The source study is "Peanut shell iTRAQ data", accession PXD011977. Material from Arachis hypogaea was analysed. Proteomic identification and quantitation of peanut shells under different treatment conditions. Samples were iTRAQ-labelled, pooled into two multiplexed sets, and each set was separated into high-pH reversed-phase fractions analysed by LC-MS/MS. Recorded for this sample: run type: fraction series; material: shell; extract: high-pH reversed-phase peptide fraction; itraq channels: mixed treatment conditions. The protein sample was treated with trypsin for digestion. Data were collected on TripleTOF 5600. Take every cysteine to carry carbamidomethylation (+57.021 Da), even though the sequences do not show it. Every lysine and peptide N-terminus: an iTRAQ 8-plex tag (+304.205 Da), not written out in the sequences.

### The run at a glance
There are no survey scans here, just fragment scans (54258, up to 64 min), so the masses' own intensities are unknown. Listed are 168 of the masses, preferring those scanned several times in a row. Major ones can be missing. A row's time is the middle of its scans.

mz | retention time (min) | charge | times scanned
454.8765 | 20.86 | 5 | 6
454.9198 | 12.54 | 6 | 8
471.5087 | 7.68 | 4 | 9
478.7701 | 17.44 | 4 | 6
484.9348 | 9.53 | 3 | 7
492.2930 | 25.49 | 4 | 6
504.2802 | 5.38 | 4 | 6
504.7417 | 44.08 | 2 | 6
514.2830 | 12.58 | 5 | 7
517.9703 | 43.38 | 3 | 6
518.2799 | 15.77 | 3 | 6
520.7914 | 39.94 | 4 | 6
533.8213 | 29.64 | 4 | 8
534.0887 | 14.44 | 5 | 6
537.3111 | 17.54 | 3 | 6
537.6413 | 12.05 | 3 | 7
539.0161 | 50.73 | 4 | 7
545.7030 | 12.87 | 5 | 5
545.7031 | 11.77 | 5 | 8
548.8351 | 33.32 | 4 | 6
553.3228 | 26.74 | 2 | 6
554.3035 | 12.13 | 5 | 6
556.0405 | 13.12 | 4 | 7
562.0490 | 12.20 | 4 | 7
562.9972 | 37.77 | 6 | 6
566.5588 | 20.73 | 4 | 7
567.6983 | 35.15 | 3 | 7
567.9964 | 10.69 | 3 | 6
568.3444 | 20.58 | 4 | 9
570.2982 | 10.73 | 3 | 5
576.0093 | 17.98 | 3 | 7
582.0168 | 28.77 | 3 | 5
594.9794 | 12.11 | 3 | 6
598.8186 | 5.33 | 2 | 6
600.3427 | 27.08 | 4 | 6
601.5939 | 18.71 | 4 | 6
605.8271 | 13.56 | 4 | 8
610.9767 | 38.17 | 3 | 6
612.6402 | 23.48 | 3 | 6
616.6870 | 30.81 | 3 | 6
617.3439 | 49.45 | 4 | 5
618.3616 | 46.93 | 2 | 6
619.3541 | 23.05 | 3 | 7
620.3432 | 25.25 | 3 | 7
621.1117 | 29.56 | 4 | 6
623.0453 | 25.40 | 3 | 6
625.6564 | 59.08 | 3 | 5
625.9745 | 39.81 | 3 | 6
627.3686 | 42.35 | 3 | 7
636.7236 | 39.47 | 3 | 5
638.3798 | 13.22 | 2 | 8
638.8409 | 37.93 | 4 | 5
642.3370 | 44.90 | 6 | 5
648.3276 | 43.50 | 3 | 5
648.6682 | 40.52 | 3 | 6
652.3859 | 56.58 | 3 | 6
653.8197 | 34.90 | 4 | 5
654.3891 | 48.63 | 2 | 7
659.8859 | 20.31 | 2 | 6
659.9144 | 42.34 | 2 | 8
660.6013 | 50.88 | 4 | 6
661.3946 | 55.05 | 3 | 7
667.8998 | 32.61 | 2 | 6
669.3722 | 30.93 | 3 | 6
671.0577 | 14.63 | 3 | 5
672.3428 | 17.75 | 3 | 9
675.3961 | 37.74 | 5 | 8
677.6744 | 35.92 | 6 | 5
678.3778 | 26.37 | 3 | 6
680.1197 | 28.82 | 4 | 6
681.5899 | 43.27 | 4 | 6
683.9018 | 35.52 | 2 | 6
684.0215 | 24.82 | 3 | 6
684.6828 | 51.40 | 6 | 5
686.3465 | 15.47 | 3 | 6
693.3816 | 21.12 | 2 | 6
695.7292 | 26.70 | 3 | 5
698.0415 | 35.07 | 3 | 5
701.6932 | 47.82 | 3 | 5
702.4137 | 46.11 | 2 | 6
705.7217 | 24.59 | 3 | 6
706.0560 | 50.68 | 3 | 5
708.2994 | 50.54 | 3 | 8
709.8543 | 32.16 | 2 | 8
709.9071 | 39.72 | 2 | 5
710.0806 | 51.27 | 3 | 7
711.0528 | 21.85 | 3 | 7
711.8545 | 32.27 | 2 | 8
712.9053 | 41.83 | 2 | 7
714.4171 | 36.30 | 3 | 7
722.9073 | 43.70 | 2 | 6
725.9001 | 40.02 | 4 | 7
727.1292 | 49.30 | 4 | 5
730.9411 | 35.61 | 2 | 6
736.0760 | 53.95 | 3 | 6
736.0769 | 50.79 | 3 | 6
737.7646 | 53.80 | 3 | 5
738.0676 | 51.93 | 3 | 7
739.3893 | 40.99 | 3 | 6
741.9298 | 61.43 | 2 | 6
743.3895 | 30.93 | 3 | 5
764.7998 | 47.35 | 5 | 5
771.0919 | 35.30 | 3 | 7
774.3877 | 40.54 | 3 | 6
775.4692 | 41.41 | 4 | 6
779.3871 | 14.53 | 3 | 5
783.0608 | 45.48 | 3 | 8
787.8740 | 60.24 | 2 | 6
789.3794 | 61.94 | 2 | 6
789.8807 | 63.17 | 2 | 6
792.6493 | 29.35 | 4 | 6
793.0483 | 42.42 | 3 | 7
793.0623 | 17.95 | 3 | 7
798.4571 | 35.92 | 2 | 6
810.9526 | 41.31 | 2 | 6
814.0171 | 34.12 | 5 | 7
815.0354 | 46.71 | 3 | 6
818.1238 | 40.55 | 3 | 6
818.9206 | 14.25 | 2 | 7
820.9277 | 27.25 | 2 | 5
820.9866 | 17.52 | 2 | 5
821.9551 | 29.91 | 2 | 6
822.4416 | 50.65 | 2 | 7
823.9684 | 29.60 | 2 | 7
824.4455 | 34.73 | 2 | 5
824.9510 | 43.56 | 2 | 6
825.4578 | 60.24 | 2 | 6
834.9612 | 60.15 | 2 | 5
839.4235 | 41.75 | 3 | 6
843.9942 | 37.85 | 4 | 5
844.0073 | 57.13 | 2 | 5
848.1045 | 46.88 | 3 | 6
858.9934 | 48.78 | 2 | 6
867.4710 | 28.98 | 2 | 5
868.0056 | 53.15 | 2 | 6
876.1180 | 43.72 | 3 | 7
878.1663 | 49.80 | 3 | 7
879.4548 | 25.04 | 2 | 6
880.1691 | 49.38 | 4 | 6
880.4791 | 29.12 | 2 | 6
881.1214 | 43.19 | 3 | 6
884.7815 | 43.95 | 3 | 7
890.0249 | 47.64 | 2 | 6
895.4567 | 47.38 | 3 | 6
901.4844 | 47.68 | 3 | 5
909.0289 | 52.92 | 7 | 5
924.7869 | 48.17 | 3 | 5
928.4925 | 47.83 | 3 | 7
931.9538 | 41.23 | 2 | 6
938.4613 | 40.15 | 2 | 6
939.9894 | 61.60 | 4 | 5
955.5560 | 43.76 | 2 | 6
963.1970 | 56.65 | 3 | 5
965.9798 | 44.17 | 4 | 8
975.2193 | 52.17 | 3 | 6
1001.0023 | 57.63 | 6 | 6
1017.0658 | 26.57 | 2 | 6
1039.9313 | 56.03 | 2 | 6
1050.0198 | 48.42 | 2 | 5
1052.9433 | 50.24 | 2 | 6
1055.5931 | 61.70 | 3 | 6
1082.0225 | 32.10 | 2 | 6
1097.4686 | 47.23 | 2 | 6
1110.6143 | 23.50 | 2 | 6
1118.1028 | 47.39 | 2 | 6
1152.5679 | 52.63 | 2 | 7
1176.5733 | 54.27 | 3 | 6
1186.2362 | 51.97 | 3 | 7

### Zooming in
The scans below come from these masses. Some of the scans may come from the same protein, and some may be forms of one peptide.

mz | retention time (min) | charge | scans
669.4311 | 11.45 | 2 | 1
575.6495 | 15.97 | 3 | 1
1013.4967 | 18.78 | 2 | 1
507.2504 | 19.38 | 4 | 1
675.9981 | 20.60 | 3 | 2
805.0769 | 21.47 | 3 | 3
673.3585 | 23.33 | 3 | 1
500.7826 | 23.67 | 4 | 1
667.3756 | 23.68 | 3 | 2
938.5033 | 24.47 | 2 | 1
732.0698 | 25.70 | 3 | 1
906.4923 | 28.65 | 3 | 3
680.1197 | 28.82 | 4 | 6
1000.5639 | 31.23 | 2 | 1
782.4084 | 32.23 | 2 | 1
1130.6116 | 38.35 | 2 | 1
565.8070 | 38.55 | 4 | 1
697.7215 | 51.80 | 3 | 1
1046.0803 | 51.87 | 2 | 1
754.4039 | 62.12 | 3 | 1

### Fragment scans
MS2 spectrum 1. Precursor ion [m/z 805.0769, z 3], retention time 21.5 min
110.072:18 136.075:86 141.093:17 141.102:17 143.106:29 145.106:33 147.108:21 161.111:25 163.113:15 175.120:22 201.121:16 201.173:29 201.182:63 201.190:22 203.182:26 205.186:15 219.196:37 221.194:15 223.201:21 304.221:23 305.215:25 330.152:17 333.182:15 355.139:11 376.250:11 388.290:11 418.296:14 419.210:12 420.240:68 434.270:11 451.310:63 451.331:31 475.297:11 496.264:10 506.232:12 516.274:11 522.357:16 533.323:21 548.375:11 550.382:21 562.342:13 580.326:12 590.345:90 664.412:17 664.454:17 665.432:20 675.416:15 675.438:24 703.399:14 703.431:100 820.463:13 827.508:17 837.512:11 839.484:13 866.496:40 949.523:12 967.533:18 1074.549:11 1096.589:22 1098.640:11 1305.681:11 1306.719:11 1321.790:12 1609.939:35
Peak annotations: 451.310 [y1 +K]; 550.382 [y2 +V]; 827.508 [y4 +YN]; 1074.549 [y6 +SC]; 420.240 [b1 +D]; 533.323 [b2 +L]; 590.345 [b3 +G]; 703.431 [b4 +I]; 866.496 [b5 +Y]; 967.533 [b6 +T]; 1096.589 [b7 +E]; 949.523 [b6-H2O]; 562.342 [a3]; 675.438 [a4]; 136.075 [immonium Y]; 305.215 [cleaved tag]
Potential peptides: {"DLGIYTEQDSCYNVK": 0.99}

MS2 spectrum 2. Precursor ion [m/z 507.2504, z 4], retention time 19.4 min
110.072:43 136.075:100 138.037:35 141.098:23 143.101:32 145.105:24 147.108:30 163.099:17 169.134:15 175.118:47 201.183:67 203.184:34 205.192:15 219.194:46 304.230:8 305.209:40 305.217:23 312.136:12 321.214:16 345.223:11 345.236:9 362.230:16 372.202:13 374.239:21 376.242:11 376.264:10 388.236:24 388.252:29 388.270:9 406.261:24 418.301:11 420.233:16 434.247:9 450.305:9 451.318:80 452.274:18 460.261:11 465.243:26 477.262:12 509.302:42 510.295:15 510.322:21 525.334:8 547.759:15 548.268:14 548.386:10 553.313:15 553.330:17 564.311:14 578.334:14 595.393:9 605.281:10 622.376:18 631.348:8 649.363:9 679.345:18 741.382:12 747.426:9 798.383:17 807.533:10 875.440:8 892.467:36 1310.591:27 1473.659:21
Peak annotations: 175.118 [y1 +R]; 564.311 [y4 +FIE]; 679.345 [y5 +D]; 892.467 [y7 +GR]; 547.759 [y9++ +SN[Deamidated]]; 605.281 [y10++ +D]; 1310.591 [y11 +T]; 1473.659 [y12 +Y]; 406.261 [b1 +T]; 553.330 [b2 +F]; 875.440 [y7-NH3]; 525.334 [a2]; 136.075 [immonium Y]
Potential peptides: {"TFYTDSN[Deamidated]GRDFIER": 0.98}

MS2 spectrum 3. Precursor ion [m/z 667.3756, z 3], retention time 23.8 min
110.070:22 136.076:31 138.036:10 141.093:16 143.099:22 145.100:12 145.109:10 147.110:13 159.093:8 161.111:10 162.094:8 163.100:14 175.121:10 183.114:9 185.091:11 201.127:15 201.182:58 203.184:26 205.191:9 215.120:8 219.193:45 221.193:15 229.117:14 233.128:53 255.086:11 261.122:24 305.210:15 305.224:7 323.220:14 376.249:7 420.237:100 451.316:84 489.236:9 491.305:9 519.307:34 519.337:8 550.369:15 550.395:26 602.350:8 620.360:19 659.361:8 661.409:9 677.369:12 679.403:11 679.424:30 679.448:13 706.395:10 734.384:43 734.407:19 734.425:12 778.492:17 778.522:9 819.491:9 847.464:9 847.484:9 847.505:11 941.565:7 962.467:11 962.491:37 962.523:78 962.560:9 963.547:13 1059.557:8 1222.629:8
Peak annotations: 451.316 [y1 +K]; 550.395 [y2 +V]; 679.424 [y3 +E]; 778.492 [y4 +V]; 941.565 [y5 +Y]; 420.237 [b1 +D]; 519.307 [b2 +V]; 620.360 [b3 +T]; 677.369 [b4 +G]; 734.407 [b5 +G]; 847.484 [b6 +L]; 962.523 [b7 +D]; 1059.557 [b8 +P]; 1222.629 [b9 +Y]; 661.409 [y3-H2O]; 602.350 [b3-H2O]; 659.361 [b4-H2O]; 491.305 [a2]; 819.491 [a6]; 229.117 [int. LD]; 233.128 [int. PY-CO]; 261.122 [int. PY]; 489.236 [int. LDPY]; 136.076 [immonium Y]; 305.210 [cleaved tag]
Potential peptides: {"DVTGGLDPYVEVK": 0.99}

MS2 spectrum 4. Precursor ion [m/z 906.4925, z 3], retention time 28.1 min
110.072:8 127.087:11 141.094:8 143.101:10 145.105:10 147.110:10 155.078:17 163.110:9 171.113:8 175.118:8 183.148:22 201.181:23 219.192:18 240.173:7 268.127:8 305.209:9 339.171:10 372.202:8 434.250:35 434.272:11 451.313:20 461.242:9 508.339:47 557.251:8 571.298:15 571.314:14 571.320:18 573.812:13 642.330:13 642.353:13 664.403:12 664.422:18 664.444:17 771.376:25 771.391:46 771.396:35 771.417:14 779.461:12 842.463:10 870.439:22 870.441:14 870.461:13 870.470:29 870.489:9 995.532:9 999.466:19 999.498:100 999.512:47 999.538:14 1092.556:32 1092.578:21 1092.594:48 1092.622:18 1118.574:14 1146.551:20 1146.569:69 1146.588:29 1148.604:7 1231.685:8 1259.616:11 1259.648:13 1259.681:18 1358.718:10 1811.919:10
Peak annotations: 451.313 [y1 +K]; 508.339 [y2 +G]; 664.422 [y4 +GV]; 779.461 [y5 +D]; 995.532 [y7 +TD]; 1092.578 [y8 +P]; 434.250 [b1 +E]; 571.314 [b2 +H]; 642.353 [b3 +A]; 771.396 [b4 +E]; 870.461 [b5 +V]; 999.498 [b6 +E]; 1146.569 [b7 +F]; 1259.648 [b8 +I]; 1358.718 [b9 +V]; 842.463 [a5]; 1118.574 [a7]; 110.072 [immonium H]; 305.209 [cleaved tag]
Potential peptides: {"EHAEVEFIVGPIPTDDGVGK": 0.99}

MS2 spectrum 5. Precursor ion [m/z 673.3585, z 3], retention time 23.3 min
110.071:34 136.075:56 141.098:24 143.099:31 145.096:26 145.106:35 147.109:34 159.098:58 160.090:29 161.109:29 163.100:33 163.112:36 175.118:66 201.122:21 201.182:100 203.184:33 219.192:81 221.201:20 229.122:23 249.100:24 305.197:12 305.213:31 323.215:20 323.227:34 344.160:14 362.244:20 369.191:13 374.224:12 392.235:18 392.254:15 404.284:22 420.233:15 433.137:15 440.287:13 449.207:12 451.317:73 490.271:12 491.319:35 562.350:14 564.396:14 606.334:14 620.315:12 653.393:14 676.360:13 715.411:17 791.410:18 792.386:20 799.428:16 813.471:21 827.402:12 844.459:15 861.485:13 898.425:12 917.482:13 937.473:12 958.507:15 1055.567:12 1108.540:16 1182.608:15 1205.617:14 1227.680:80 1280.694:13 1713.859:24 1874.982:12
Peak annotations: 175.118 [y1 +R]; 715.411 [y6]; 844.459 [y7 +E]; 958.507 [y8 +N]; 1227.680 [y10 +IR]; 676.360 [b4]; 1713.859 [b13-NH3]; 305.213 [cleaved tag]
Potential peptides: {"GQADDIRNEANELLR": 0.55, "another sequence or form": 0.45}

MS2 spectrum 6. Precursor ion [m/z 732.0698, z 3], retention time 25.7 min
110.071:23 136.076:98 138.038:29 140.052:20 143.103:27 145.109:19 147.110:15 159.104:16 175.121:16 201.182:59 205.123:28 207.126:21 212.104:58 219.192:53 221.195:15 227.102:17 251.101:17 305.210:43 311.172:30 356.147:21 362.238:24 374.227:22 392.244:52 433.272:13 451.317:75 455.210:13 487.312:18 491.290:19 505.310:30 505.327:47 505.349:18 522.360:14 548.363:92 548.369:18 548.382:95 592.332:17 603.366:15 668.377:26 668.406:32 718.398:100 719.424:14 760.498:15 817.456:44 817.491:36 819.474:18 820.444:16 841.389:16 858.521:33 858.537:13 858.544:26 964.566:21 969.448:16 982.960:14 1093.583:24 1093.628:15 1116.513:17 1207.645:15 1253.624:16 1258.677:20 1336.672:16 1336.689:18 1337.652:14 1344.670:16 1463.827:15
Peak annotations: 451.317 [y1 +K]; 548.369 [y2 +P]; 858.537 [y5 +PNV]; 362.238 [b1 +G]; 433.272 [b2 +A]; 603.366 [b4 +GL]; 718.398 [b5 +D]; 817.456 [b6 +V]; 1093.583 [b8 +FE]; 1207.645 [b9 +N]; 1336.672 [b10 +E]; 305.210 [cleaved tag]
Potential peptides: {"GAGLDVFENEPNVPK": 0.99}

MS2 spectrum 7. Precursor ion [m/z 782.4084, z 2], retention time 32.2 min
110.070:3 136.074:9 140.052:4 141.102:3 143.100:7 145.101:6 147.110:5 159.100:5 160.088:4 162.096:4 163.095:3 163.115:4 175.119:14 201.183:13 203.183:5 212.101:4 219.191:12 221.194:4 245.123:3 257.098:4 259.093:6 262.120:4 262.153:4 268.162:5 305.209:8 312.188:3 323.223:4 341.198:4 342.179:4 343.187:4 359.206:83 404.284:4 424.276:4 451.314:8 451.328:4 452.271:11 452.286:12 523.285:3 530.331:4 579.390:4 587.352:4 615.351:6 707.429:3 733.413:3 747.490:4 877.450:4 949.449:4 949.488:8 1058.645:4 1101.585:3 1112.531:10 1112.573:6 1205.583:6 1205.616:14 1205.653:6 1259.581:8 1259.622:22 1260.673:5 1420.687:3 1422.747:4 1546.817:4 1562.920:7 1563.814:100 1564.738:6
Peak annotations: 175.119 [y1 +R]; 262.153 [y2 +S]; 359.206 [y3 +P]; 949.488 [y8]; 1112.531 [y9 +Y]; 452.286 [b1 +F]; 615.351 [b2 +Y]; 1205.616 [b7]; 245.123 [y2-NH3]; 341.198 [y3-H2O]; 342.179 [y3-NH3]; 587.352 [a2]; 1563.814 [precursor]; 136.074 [immonium Y]
Potential peptides: {"FYFNITDPSR": 0.99}

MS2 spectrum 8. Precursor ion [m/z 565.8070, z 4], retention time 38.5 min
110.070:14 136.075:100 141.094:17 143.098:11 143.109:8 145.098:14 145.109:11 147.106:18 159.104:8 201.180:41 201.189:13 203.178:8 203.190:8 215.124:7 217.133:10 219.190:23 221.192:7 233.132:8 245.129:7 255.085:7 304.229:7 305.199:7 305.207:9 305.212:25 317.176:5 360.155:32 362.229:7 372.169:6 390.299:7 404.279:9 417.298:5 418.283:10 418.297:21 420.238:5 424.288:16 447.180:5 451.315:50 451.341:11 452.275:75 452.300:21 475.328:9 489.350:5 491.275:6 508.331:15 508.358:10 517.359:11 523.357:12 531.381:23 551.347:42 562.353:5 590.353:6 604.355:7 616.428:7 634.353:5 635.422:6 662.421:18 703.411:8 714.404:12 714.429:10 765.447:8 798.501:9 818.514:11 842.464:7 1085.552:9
Peak annotations: 451.315 [y1 +K]; 635.422 [y3 +AL]; 798.501 [y4 +Y]; 452.275 [b1 +F]; 551.347 [b2 +V]; 714.404 [b3 +Y]; 842.464 [b5 +AG]; 1085.552 [b8-H2O]; 424.288 [a1]; 523.357 [a2]; 360.155 [int. PFD]; 447.180 [int. SPFD]; 136.075 [immonium Y]; 305.212 [cleaved tag]
Potential peptides: {"FVYAGSSSPFDYALK": 0.90}

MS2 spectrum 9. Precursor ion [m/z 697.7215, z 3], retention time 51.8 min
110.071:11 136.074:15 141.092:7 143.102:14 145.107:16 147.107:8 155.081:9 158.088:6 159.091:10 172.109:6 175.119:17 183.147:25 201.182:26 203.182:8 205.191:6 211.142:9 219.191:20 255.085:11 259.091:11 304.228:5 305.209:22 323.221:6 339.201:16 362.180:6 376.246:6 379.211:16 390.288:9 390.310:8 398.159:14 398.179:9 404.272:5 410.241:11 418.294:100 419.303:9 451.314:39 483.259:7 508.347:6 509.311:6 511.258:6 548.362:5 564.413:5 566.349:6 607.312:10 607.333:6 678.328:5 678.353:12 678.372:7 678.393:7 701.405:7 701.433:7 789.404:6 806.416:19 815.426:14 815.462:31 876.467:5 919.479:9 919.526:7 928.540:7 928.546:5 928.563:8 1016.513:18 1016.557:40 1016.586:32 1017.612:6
Peak annotations: 175.119 [y1 +R]; 379.211 [y3 +FG]; 607.312 [y5 +VE]; 678.353 [y6 +A]; 806.416 [y7 +Q]; 1016.557 [y9 +PL]; 418.294 [b1 +L]; 701.405 [b4 +PGE]; 815.462 [b5 +N]; 928.540 [b6 +L]; 362.180 [y3-NH3]; 789.404 [y7-NH3]; 339.201 [int. PLQ]; 410.241 [int. PLQA]; 509.311 [int. PLQAV]
Potential peptides: {"LPGENLFPLQAVEFGR": 0.99}

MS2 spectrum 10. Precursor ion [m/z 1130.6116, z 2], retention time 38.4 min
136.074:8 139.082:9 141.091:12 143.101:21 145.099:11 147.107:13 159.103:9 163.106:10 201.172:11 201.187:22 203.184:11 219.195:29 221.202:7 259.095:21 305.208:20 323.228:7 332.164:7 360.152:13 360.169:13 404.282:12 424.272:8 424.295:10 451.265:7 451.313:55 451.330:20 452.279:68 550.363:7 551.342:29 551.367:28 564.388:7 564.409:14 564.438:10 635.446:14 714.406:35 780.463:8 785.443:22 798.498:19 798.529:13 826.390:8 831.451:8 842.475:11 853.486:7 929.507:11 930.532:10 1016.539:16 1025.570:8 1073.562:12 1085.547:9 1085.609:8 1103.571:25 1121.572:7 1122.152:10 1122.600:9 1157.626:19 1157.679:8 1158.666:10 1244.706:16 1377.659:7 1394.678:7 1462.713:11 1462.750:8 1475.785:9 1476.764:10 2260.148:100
Same neutral mass as scan 8, at another charge and at about the same time. The peaks in common include scan 8's b1, b2, b3, b5, y1 and y4.
Peak annotations: 451.313 [y1 +K]; 564.409 [y2 +L]; 635.446 [y3 +A]; 798.498 [y4 +Y]; 1244.706 [y8]; 1475.785 [y11 +GSS]; 452.279 [b1 +F]; 551.342 [b2 +V]; 714.406 [b3 +Y]; 785.443 [b4 +A]; 842.475 [b5 +G]; 929.507 [b6 +S]; 1016.539 [b7 +S]; 1103.571 [b8 +S]; 1462.713 [b11 +PFD]; 1085.547 [b8-H2O]; 332.164 [int. SPF]; 136.074 [immonium Y]
Potential peptides: {"FVYAGSSSPFDYALK": 0.99}

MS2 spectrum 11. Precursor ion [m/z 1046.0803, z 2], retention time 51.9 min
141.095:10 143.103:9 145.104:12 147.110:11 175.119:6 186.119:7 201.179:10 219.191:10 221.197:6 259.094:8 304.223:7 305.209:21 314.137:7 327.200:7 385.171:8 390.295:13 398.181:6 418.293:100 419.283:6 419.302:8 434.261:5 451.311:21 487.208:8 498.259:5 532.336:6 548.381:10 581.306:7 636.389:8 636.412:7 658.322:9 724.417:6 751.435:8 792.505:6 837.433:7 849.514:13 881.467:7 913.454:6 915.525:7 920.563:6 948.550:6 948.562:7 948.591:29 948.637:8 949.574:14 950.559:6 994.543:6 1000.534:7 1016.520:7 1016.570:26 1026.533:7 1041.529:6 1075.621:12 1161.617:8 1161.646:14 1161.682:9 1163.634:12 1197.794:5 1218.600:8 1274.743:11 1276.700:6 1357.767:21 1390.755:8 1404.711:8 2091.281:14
The same neutral mass as scan 9, in a different charge state and at about the same time. Shared peaks include that scan's b1, y1 and y9.
Peak annotations: 175.119 [y1 +R]; 1016.570 [y9]; 1163.634 [y10 +F]; 1276.700 [y11 +L]; 1390.755 [y12 +N]; 837.433 [y15++ +PGE]; 418.293 [b1 +L]; 1075.621 [b7]; 390.295 [a1]; 658.322 [int. PGENLF]
Potential peptides: {"LPGENLFPLQAVEFGR": 0.90}

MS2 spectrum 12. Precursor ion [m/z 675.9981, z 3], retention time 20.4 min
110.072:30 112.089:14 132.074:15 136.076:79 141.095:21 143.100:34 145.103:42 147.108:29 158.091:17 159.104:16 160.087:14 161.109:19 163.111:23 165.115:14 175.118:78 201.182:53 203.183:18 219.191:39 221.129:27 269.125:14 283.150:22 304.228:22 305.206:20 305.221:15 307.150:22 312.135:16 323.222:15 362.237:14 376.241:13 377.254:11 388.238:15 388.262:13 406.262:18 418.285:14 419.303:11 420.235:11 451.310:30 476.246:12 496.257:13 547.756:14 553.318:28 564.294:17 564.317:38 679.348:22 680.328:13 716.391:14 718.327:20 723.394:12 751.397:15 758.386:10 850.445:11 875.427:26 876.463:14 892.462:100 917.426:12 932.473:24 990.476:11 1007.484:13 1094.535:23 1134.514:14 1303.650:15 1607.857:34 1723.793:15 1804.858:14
Same neutral mass as scan 2, in a different charge state. Shared peaks include that scan's b1, b2, y1, y4, y5, y7 and y9++.
Peak annotations: 175.118 [y1 +R]; 564.317 [y4 +FIE]; 679.348 [y5 +D]; 892.462 [y7 +GR]; 1007.484 [y8 +N[Deamidated]]; 1094.535 [y9 +S]; 547.756 [y9++]; 406.262 [b1 +T]; 553.318 [b2 +F]; 716.391 [b3 +Y]; 932.473 [b5 +TD]; 1134.514 [b7 +SN[Deamidated]]; 158.091 [y1-NH3]; 875.427 [y7-NH3]; 990.476 [y8-NH3]; 917.426 [b13-H2O++]; 136.076 [immonium Y]
Potential peptides: {"TFYTDSN[Deamidated]GRDFIER": 0.99}

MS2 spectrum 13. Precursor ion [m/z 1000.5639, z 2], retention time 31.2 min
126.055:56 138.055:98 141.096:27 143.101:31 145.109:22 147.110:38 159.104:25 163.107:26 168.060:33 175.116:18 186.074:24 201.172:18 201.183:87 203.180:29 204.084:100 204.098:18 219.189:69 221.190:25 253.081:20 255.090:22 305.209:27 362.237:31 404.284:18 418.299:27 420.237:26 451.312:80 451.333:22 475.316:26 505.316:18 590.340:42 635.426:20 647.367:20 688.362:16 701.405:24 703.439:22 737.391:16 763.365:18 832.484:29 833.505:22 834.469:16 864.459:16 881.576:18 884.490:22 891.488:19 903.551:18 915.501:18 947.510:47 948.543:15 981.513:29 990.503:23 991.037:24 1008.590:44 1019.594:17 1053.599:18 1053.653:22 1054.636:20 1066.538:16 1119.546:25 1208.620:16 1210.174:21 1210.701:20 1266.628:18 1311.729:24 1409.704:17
Peak annotations: 451.312 [y1 +K]; 881.576 [y5]; 362.237 [b1 +G]; 475.316 [b2 +L]; 590.340 [b3 +D]; 703.439 [b4 +L]; 832.484 [b5 +E]; 947.510 [b6 +N[Deamidated]]; 1119.546 [b8 +GD]; 1266.628 [b9 +F]
Potential peptides: {"GLDLEN[Deamidated]GDFVAIK": 0.98}

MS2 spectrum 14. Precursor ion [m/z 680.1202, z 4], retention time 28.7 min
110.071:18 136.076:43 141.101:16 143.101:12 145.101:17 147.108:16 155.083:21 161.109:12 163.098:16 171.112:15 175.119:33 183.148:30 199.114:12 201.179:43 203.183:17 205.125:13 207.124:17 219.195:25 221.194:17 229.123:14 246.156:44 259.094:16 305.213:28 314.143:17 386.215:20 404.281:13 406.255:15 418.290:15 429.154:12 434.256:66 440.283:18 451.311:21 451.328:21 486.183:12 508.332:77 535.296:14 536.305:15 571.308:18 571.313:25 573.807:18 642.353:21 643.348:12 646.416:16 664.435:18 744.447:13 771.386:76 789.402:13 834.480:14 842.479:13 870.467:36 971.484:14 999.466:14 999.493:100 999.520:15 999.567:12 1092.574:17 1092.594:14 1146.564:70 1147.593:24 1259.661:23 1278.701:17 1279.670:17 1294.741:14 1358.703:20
Same neutral mass as scan 4, in a different charge state. The peaks in common include scan 4's b6, b7, b8, b9, y1, y2, y4 and y8.
Peak annotations: 451.311 [y1 +K]; 508.332 [y2 +G]; 664.435 [y4 +GV]; 1092.574 [y8]; 434.256 [b1 +E]; 571.313 [b2 +H]; 642.353 [b3 +A]; 771.386 [b4 +E]; 870.467 [b5 +V]; 999.493 [b6 +E]; 1146.564 [b7 +F]; 1259.661 [b8 +I]; 1358.703 [b9 +V]; 246.156 [y2-NH3++]; 646.416 [y4-H2O]; 643.348 [y10-NH3++]; 406.255 [a1]; 110.071 [immonium H]
Potential peptides: {"EHAEVEFIVGPIPTDDGVGK": 0.99}

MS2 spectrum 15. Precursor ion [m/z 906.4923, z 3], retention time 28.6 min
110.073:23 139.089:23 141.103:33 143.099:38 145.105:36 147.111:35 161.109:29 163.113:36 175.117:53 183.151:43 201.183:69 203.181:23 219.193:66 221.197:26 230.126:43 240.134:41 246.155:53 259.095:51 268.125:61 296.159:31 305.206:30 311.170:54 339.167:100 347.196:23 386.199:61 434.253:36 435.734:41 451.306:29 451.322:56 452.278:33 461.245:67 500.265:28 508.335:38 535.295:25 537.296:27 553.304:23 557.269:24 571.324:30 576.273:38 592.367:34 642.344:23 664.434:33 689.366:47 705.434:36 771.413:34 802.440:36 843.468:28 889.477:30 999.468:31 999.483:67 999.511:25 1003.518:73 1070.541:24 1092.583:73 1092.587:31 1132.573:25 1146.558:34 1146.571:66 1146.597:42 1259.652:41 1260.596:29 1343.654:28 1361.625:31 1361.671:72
The same precursor as scan 4. The peaks in common include that scan's b3, b6, b7, b8, y1, y2, y4 and y8.
Peak annotations: 451.322 [y1 +K]; 508.335 [y2 +G]; 664.434 [y4 +GV]; 1092.583 [y8]; 434.253 [b1 +E]; 571.324 [b2 +H]; 642.344 [b3 +A]; 386.199 [b4++ +E]; 435.734 [b5++ +V]; 999.511 [b6 +E]; 500.265 [b6++]; 1146.571 [b7 +F]; 1259.652 [b8 +I]; 553.304 [b2-H2O]; 110.073 [immonium H]
Potential peptides: {"EHAEVEFIVGPIPTDDGVGK": 0.99}

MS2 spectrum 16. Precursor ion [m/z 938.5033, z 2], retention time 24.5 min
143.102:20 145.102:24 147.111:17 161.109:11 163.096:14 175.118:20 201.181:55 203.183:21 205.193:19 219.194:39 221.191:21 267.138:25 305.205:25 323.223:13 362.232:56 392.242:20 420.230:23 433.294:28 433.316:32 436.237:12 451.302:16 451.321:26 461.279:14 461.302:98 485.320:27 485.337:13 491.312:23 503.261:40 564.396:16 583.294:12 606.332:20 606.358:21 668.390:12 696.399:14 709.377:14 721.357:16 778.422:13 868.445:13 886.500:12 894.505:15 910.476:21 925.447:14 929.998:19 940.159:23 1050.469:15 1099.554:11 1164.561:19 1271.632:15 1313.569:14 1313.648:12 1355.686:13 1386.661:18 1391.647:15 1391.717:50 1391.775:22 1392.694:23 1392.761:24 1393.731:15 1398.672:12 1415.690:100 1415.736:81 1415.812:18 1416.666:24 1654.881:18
Peak annotations: 175.118 [y1 +R]; 925.447 [y9]; 1164.561 [y12 +PAA]; 1415.690 [y15 +PGP]; 362.232 [b1 +G]; 461.302 [b2 +V]; 1398.672 [y15-NH3]; 1392.761 [b13-H2O]; 929.998 [precursor-NH3++]
Potential peptides: {"GVPGPPAAFSPAGSFGR": 0.90}

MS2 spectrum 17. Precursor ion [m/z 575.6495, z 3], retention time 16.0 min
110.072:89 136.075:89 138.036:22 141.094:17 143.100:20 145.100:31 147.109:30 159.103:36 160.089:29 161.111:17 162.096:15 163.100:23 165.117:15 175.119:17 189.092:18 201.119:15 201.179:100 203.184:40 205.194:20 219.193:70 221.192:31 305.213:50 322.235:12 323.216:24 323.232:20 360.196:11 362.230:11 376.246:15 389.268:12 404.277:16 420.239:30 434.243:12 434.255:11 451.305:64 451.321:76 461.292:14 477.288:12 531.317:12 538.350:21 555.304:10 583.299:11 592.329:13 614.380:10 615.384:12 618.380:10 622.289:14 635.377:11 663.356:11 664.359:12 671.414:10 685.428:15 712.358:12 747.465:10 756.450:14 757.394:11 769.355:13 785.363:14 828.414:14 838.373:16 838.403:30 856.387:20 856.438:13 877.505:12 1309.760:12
Peak annotations: 451.321 [y1 +K]; 614.380 [y2 +Y]; 685.428 [y3 +A]; 756.450 [y4 +A]; 420.239 [b1 +D]; 583.299 [b2 +Y]; 712.358 [b3 +E]; 769.355 [b4 +G]; 856.387 [b5 +S]; 838.403 [b5-H2O]; 555.304 [a2]; 136.075 [immonium Y]; 305.213 [cleaved tag]
Potential peptides: {"DYEGSIAAYK": 0.99}

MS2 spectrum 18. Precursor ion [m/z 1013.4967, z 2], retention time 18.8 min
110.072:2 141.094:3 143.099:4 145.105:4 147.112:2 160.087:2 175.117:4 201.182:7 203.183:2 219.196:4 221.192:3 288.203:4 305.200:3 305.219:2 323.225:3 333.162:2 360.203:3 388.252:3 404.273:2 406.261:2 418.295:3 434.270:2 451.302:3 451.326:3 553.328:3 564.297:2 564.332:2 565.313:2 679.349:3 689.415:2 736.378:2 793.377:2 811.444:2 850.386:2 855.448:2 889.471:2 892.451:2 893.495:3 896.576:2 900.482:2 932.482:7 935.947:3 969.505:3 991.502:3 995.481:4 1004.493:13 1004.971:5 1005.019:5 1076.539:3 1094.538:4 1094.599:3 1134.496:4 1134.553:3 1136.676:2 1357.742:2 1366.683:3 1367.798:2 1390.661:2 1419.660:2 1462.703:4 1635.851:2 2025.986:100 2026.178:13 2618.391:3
Same neutral mass as scan 2, in a different charge state. Shared peaks include scan 2's b1, b2, y1, y5 and y7.
Peak annotations: 175.117 [y1 +R]; 679.349 [y5]; 892.451 [y7 +GR]; 1094.538 [y9 +SN[Deamidated]]; 406.261 [b1 +T]; 553.328 [b2 +F]; 932.482 [b5 +YTD]; 1134.553 [b7 +SN[Deamidated]]; 1462.703 [b10 +GRD]; 1076.539 [y9-H2O]; 1004.493 [precursor-H2O++]; 1004.971 [precursor-NH3++]; 2025.986 [precursor]
Potential peptides: {"TFYTDSN[Deamidated]GRDFIER": 0.60, "another sequence or form": 0.40}

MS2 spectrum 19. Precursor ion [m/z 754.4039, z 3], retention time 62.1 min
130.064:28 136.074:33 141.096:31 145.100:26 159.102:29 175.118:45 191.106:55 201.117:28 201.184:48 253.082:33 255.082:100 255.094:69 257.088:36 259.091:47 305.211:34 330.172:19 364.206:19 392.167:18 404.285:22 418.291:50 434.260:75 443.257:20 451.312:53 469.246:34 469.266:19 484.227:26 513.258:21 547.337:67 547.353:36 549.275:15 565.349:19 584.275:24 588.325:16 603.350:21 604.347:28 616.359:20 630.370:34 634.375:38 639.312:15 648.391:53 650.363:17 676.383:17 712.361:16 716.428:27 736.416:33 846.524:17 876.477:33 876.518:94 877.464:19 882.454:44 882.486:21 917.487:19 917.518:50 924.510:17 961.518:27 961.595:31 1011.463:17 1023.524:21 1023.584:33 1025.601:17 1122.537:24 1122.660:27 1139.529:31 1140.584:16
Peak annotations: 175.118 [y1 +R]; 469.246 [y3 +FF]; 584.275 [y4 +D]; 882.454 [y7 +GIQ]; 1139.529 [y9 +QE]; 434.260 [b1 +E]; 547.337 [b2 +L]; 648.391 [b3 +T]; 1023.584 [b6 +IDF]; 1122.537 [y9-NH3]; 630.370 [b3-H2O]; 305.211 [cleaved tag]
Potential peptides: {"ELTIDFVQEGIQDFFR": 0.90}

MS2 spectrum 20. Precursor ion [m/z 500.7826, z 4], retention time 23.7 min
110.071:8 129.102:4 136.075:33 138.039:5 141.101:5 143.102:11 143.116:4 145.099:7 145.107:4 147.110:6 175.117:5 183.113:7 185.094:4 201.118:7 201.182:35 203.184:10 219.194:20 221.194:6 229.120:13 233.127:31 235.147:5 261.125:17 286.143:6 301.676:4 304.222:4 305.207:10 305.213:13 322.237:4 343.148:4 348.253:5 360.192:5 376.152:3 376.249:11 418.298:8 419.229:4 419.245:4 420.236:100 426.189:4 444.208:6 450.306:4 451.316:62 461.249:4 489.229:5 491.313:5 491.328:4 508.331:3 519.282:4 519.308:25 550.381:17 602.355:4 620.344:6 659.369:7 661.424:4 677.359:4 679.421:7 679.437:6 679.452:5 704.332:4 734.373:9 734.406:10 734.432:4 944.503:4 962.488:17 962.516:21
The same neutral mass as scan 3, in a different charge state and at about the same time. Shared peaks include that scan's b1, b2, b5, b7, y1, y2 and y3.
Peak annotations: 451.316 [y1 +K]; 550.381 [y2 +V]; 679.437 [y3 +E]; 420.236 [b1 +D]; 519.308 [b2 +V]; 620.344 [b3 +T]; 734.406 [b5 +GG]; 962.516 [b7 +LD]; 661.424 [y3-H2O]; 602.355 [b3-H2O]; 659.369 [b4-H2O]; 944.503 [b7-H2O]; 491.313 [a2]; 229.120 [int. LD]; 233.127 [int. PY-CO]; 261.125 [int. PY]; 360.192 [int. PYV]; 376.152 [int. DPY]; 136.075 [immonium Y]; 305.213 [cleaved tag]
Potential peptides: {"DVTGGLDPYVEVK": 0.99}

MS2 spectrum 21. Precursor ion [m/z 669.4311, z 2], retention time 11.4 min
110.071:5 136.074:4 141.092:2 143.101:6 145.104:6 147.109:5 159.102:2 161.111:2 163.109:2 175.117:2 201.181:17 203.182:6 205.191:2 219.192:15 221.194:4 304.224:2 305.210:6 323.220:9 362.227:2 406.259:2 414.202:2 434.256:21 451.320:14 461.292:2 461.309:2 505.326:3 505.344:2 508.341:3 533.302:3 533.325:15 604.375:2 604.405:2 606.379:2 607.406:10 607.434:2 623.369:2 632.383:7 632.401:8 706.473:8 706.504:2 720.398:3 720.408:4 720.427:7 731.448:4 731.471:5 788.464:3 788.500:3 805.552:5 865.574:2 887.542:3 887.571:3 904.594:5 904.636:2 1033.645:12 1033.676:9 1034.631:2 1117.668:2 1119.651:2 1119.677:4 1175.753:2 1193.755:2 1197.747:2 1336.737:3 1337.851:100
Peak annotations: 451.320 [y1 +K]; 607.406 [y3 +GV]; 706.473 [y4 +V]; 805.552 [y5 +V]; 434.256 [b1 +E]; 533.325 [b2 +V]; 632.401 [b3 +V]; 731.471 [b4 +V]; 887.542 [b6 +GV]; 887.571 [y6-NH3]; 406.259 [a1]; 505.326 [a2]; 604.405 [a3]
Potential peptides: {"EVVVGVK": 0.98}

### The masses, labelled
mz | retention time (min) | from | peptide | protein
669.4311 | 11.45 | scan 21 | EVVVGVK | MPN domain-containing protein (A0A444YHY9)
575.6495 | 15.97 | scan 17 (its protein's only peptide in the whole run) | DYEGSIAAYK | Tetratricopeptide repeat-like domain-containing protein (A0A444ZB36) (rests on one peptide)
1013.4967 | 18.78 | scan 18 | TFYTDSN[Deamidated]GRDFIER (uncertain) | Alpha-mannosidase (A0A444XWI3), if the peptide is right
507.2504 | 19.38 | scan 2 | TFYTDSN[Deamidated]GRDFIER | Alpha-mannosidase (A0A444XWI3)
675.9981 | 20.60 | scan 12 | TFYTDSN[Deamidated]GRDFIER | Alpha-mannosidase (A0A444XWI3)
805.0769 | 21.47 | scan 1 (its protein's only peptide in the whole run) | DLGIYTEQDSCYNVK | Neprosin PEP catalytic domain-containing protein (A0A445CF72) (rests on one peptide)
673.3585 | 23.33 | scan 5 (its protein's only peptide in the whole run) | GQADDIRNEANELLR (uncertain) | ATP-dependent Clp protease proteolytic subunit (A0A445ER67), if the peptide is right (rests on one peptide)
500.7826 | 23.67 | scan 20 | DVTGGLDPYVEVK | C2 domain-containing protein (A0A445EJ13)
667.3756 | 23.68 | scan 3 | DVTGGLDPYVEVK | C2 domain-containing protein (A0A445EJ13)
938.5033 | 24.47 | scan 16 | GVPGPPAAFSPAGSFGR | MPN domain-containing protein (A0A444YHY9)
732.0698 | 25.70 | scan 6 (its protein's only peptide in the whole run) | GAGLDVFENEPNVPK | glyoxylate reductase (NADP(+)) (A0A445BPA9) (rests on one peptide)
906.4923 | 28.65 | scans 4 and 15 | EHAEVEFIVGPIPTDDGVGK | Alpha-mannosidase (A0A444XWI3)
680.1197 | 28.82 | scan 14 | EHAEVEFIVGPIPTDDGVGK | Alpha-mannosidase (A0A444XWI3)
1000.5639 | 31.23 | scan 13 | GLDLEN[Deamidated]GDFVAIK | non-specific serine/threonine protein kinase (A0A445A7V6)
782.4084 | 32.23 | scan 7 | FYFNITDPSR | C2 domain-containing protein (A0A445EJ13)
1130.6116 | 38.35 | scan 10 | FVYAGSSSPFDYALK | C2 domain-containing protein (A0A445EJ13)
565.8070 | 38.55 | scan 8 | FVYAGSSSPFDYALK | C2 domain-containing protein (A0A445EJ13)
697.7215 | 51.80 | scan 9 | LPGENLFPLQAVEFGR | non-specific serine/threonine protein kinase (A0A445A7V6)
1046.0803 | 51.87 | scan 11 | LPGENLFPLQAVEFGR | non-specific serine/threonine protein kinase (A0A445A7V6)
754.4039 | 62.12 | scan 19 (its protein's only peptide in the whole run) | ELTIDFVQEGIQDFFR | Vacuolar protein sorting-associated protein 51 homolog (A0A445BM10) (rests on one peptide)

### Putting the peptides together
- Scans 2, 4, 12, 14 and 15: 2 peptides of Alpha-mannosidase (Ahy_B08g089041, A0A444XWI3). These scans cover residues 748-767 and 782-795 of its 1055 residues. Scan 18 may belong here too.
- Scans 3, 7, 8, 10 and 20: 3 peptides of C2 domain-containing protein (Ahy_A02g010083, A0A445EJ13). These scans cover residues 55-64, 222-236 and 285-297 of its 1005 residues.
- Scans 9, 11 and 13: 2 peptides of non-specific serine/threonine protein kinase (Ahy_B03g067841, A0A445A7V6). These scans cover residues 37-49 and 570-585 of its 1377 residues.
- Scans 16 and 21: 2 peptides of MPN domain-containing protein (Ahy_B06g080449, A0A444YHY9). These scans cover residues 92-108 and 305-311 of its 415 residues.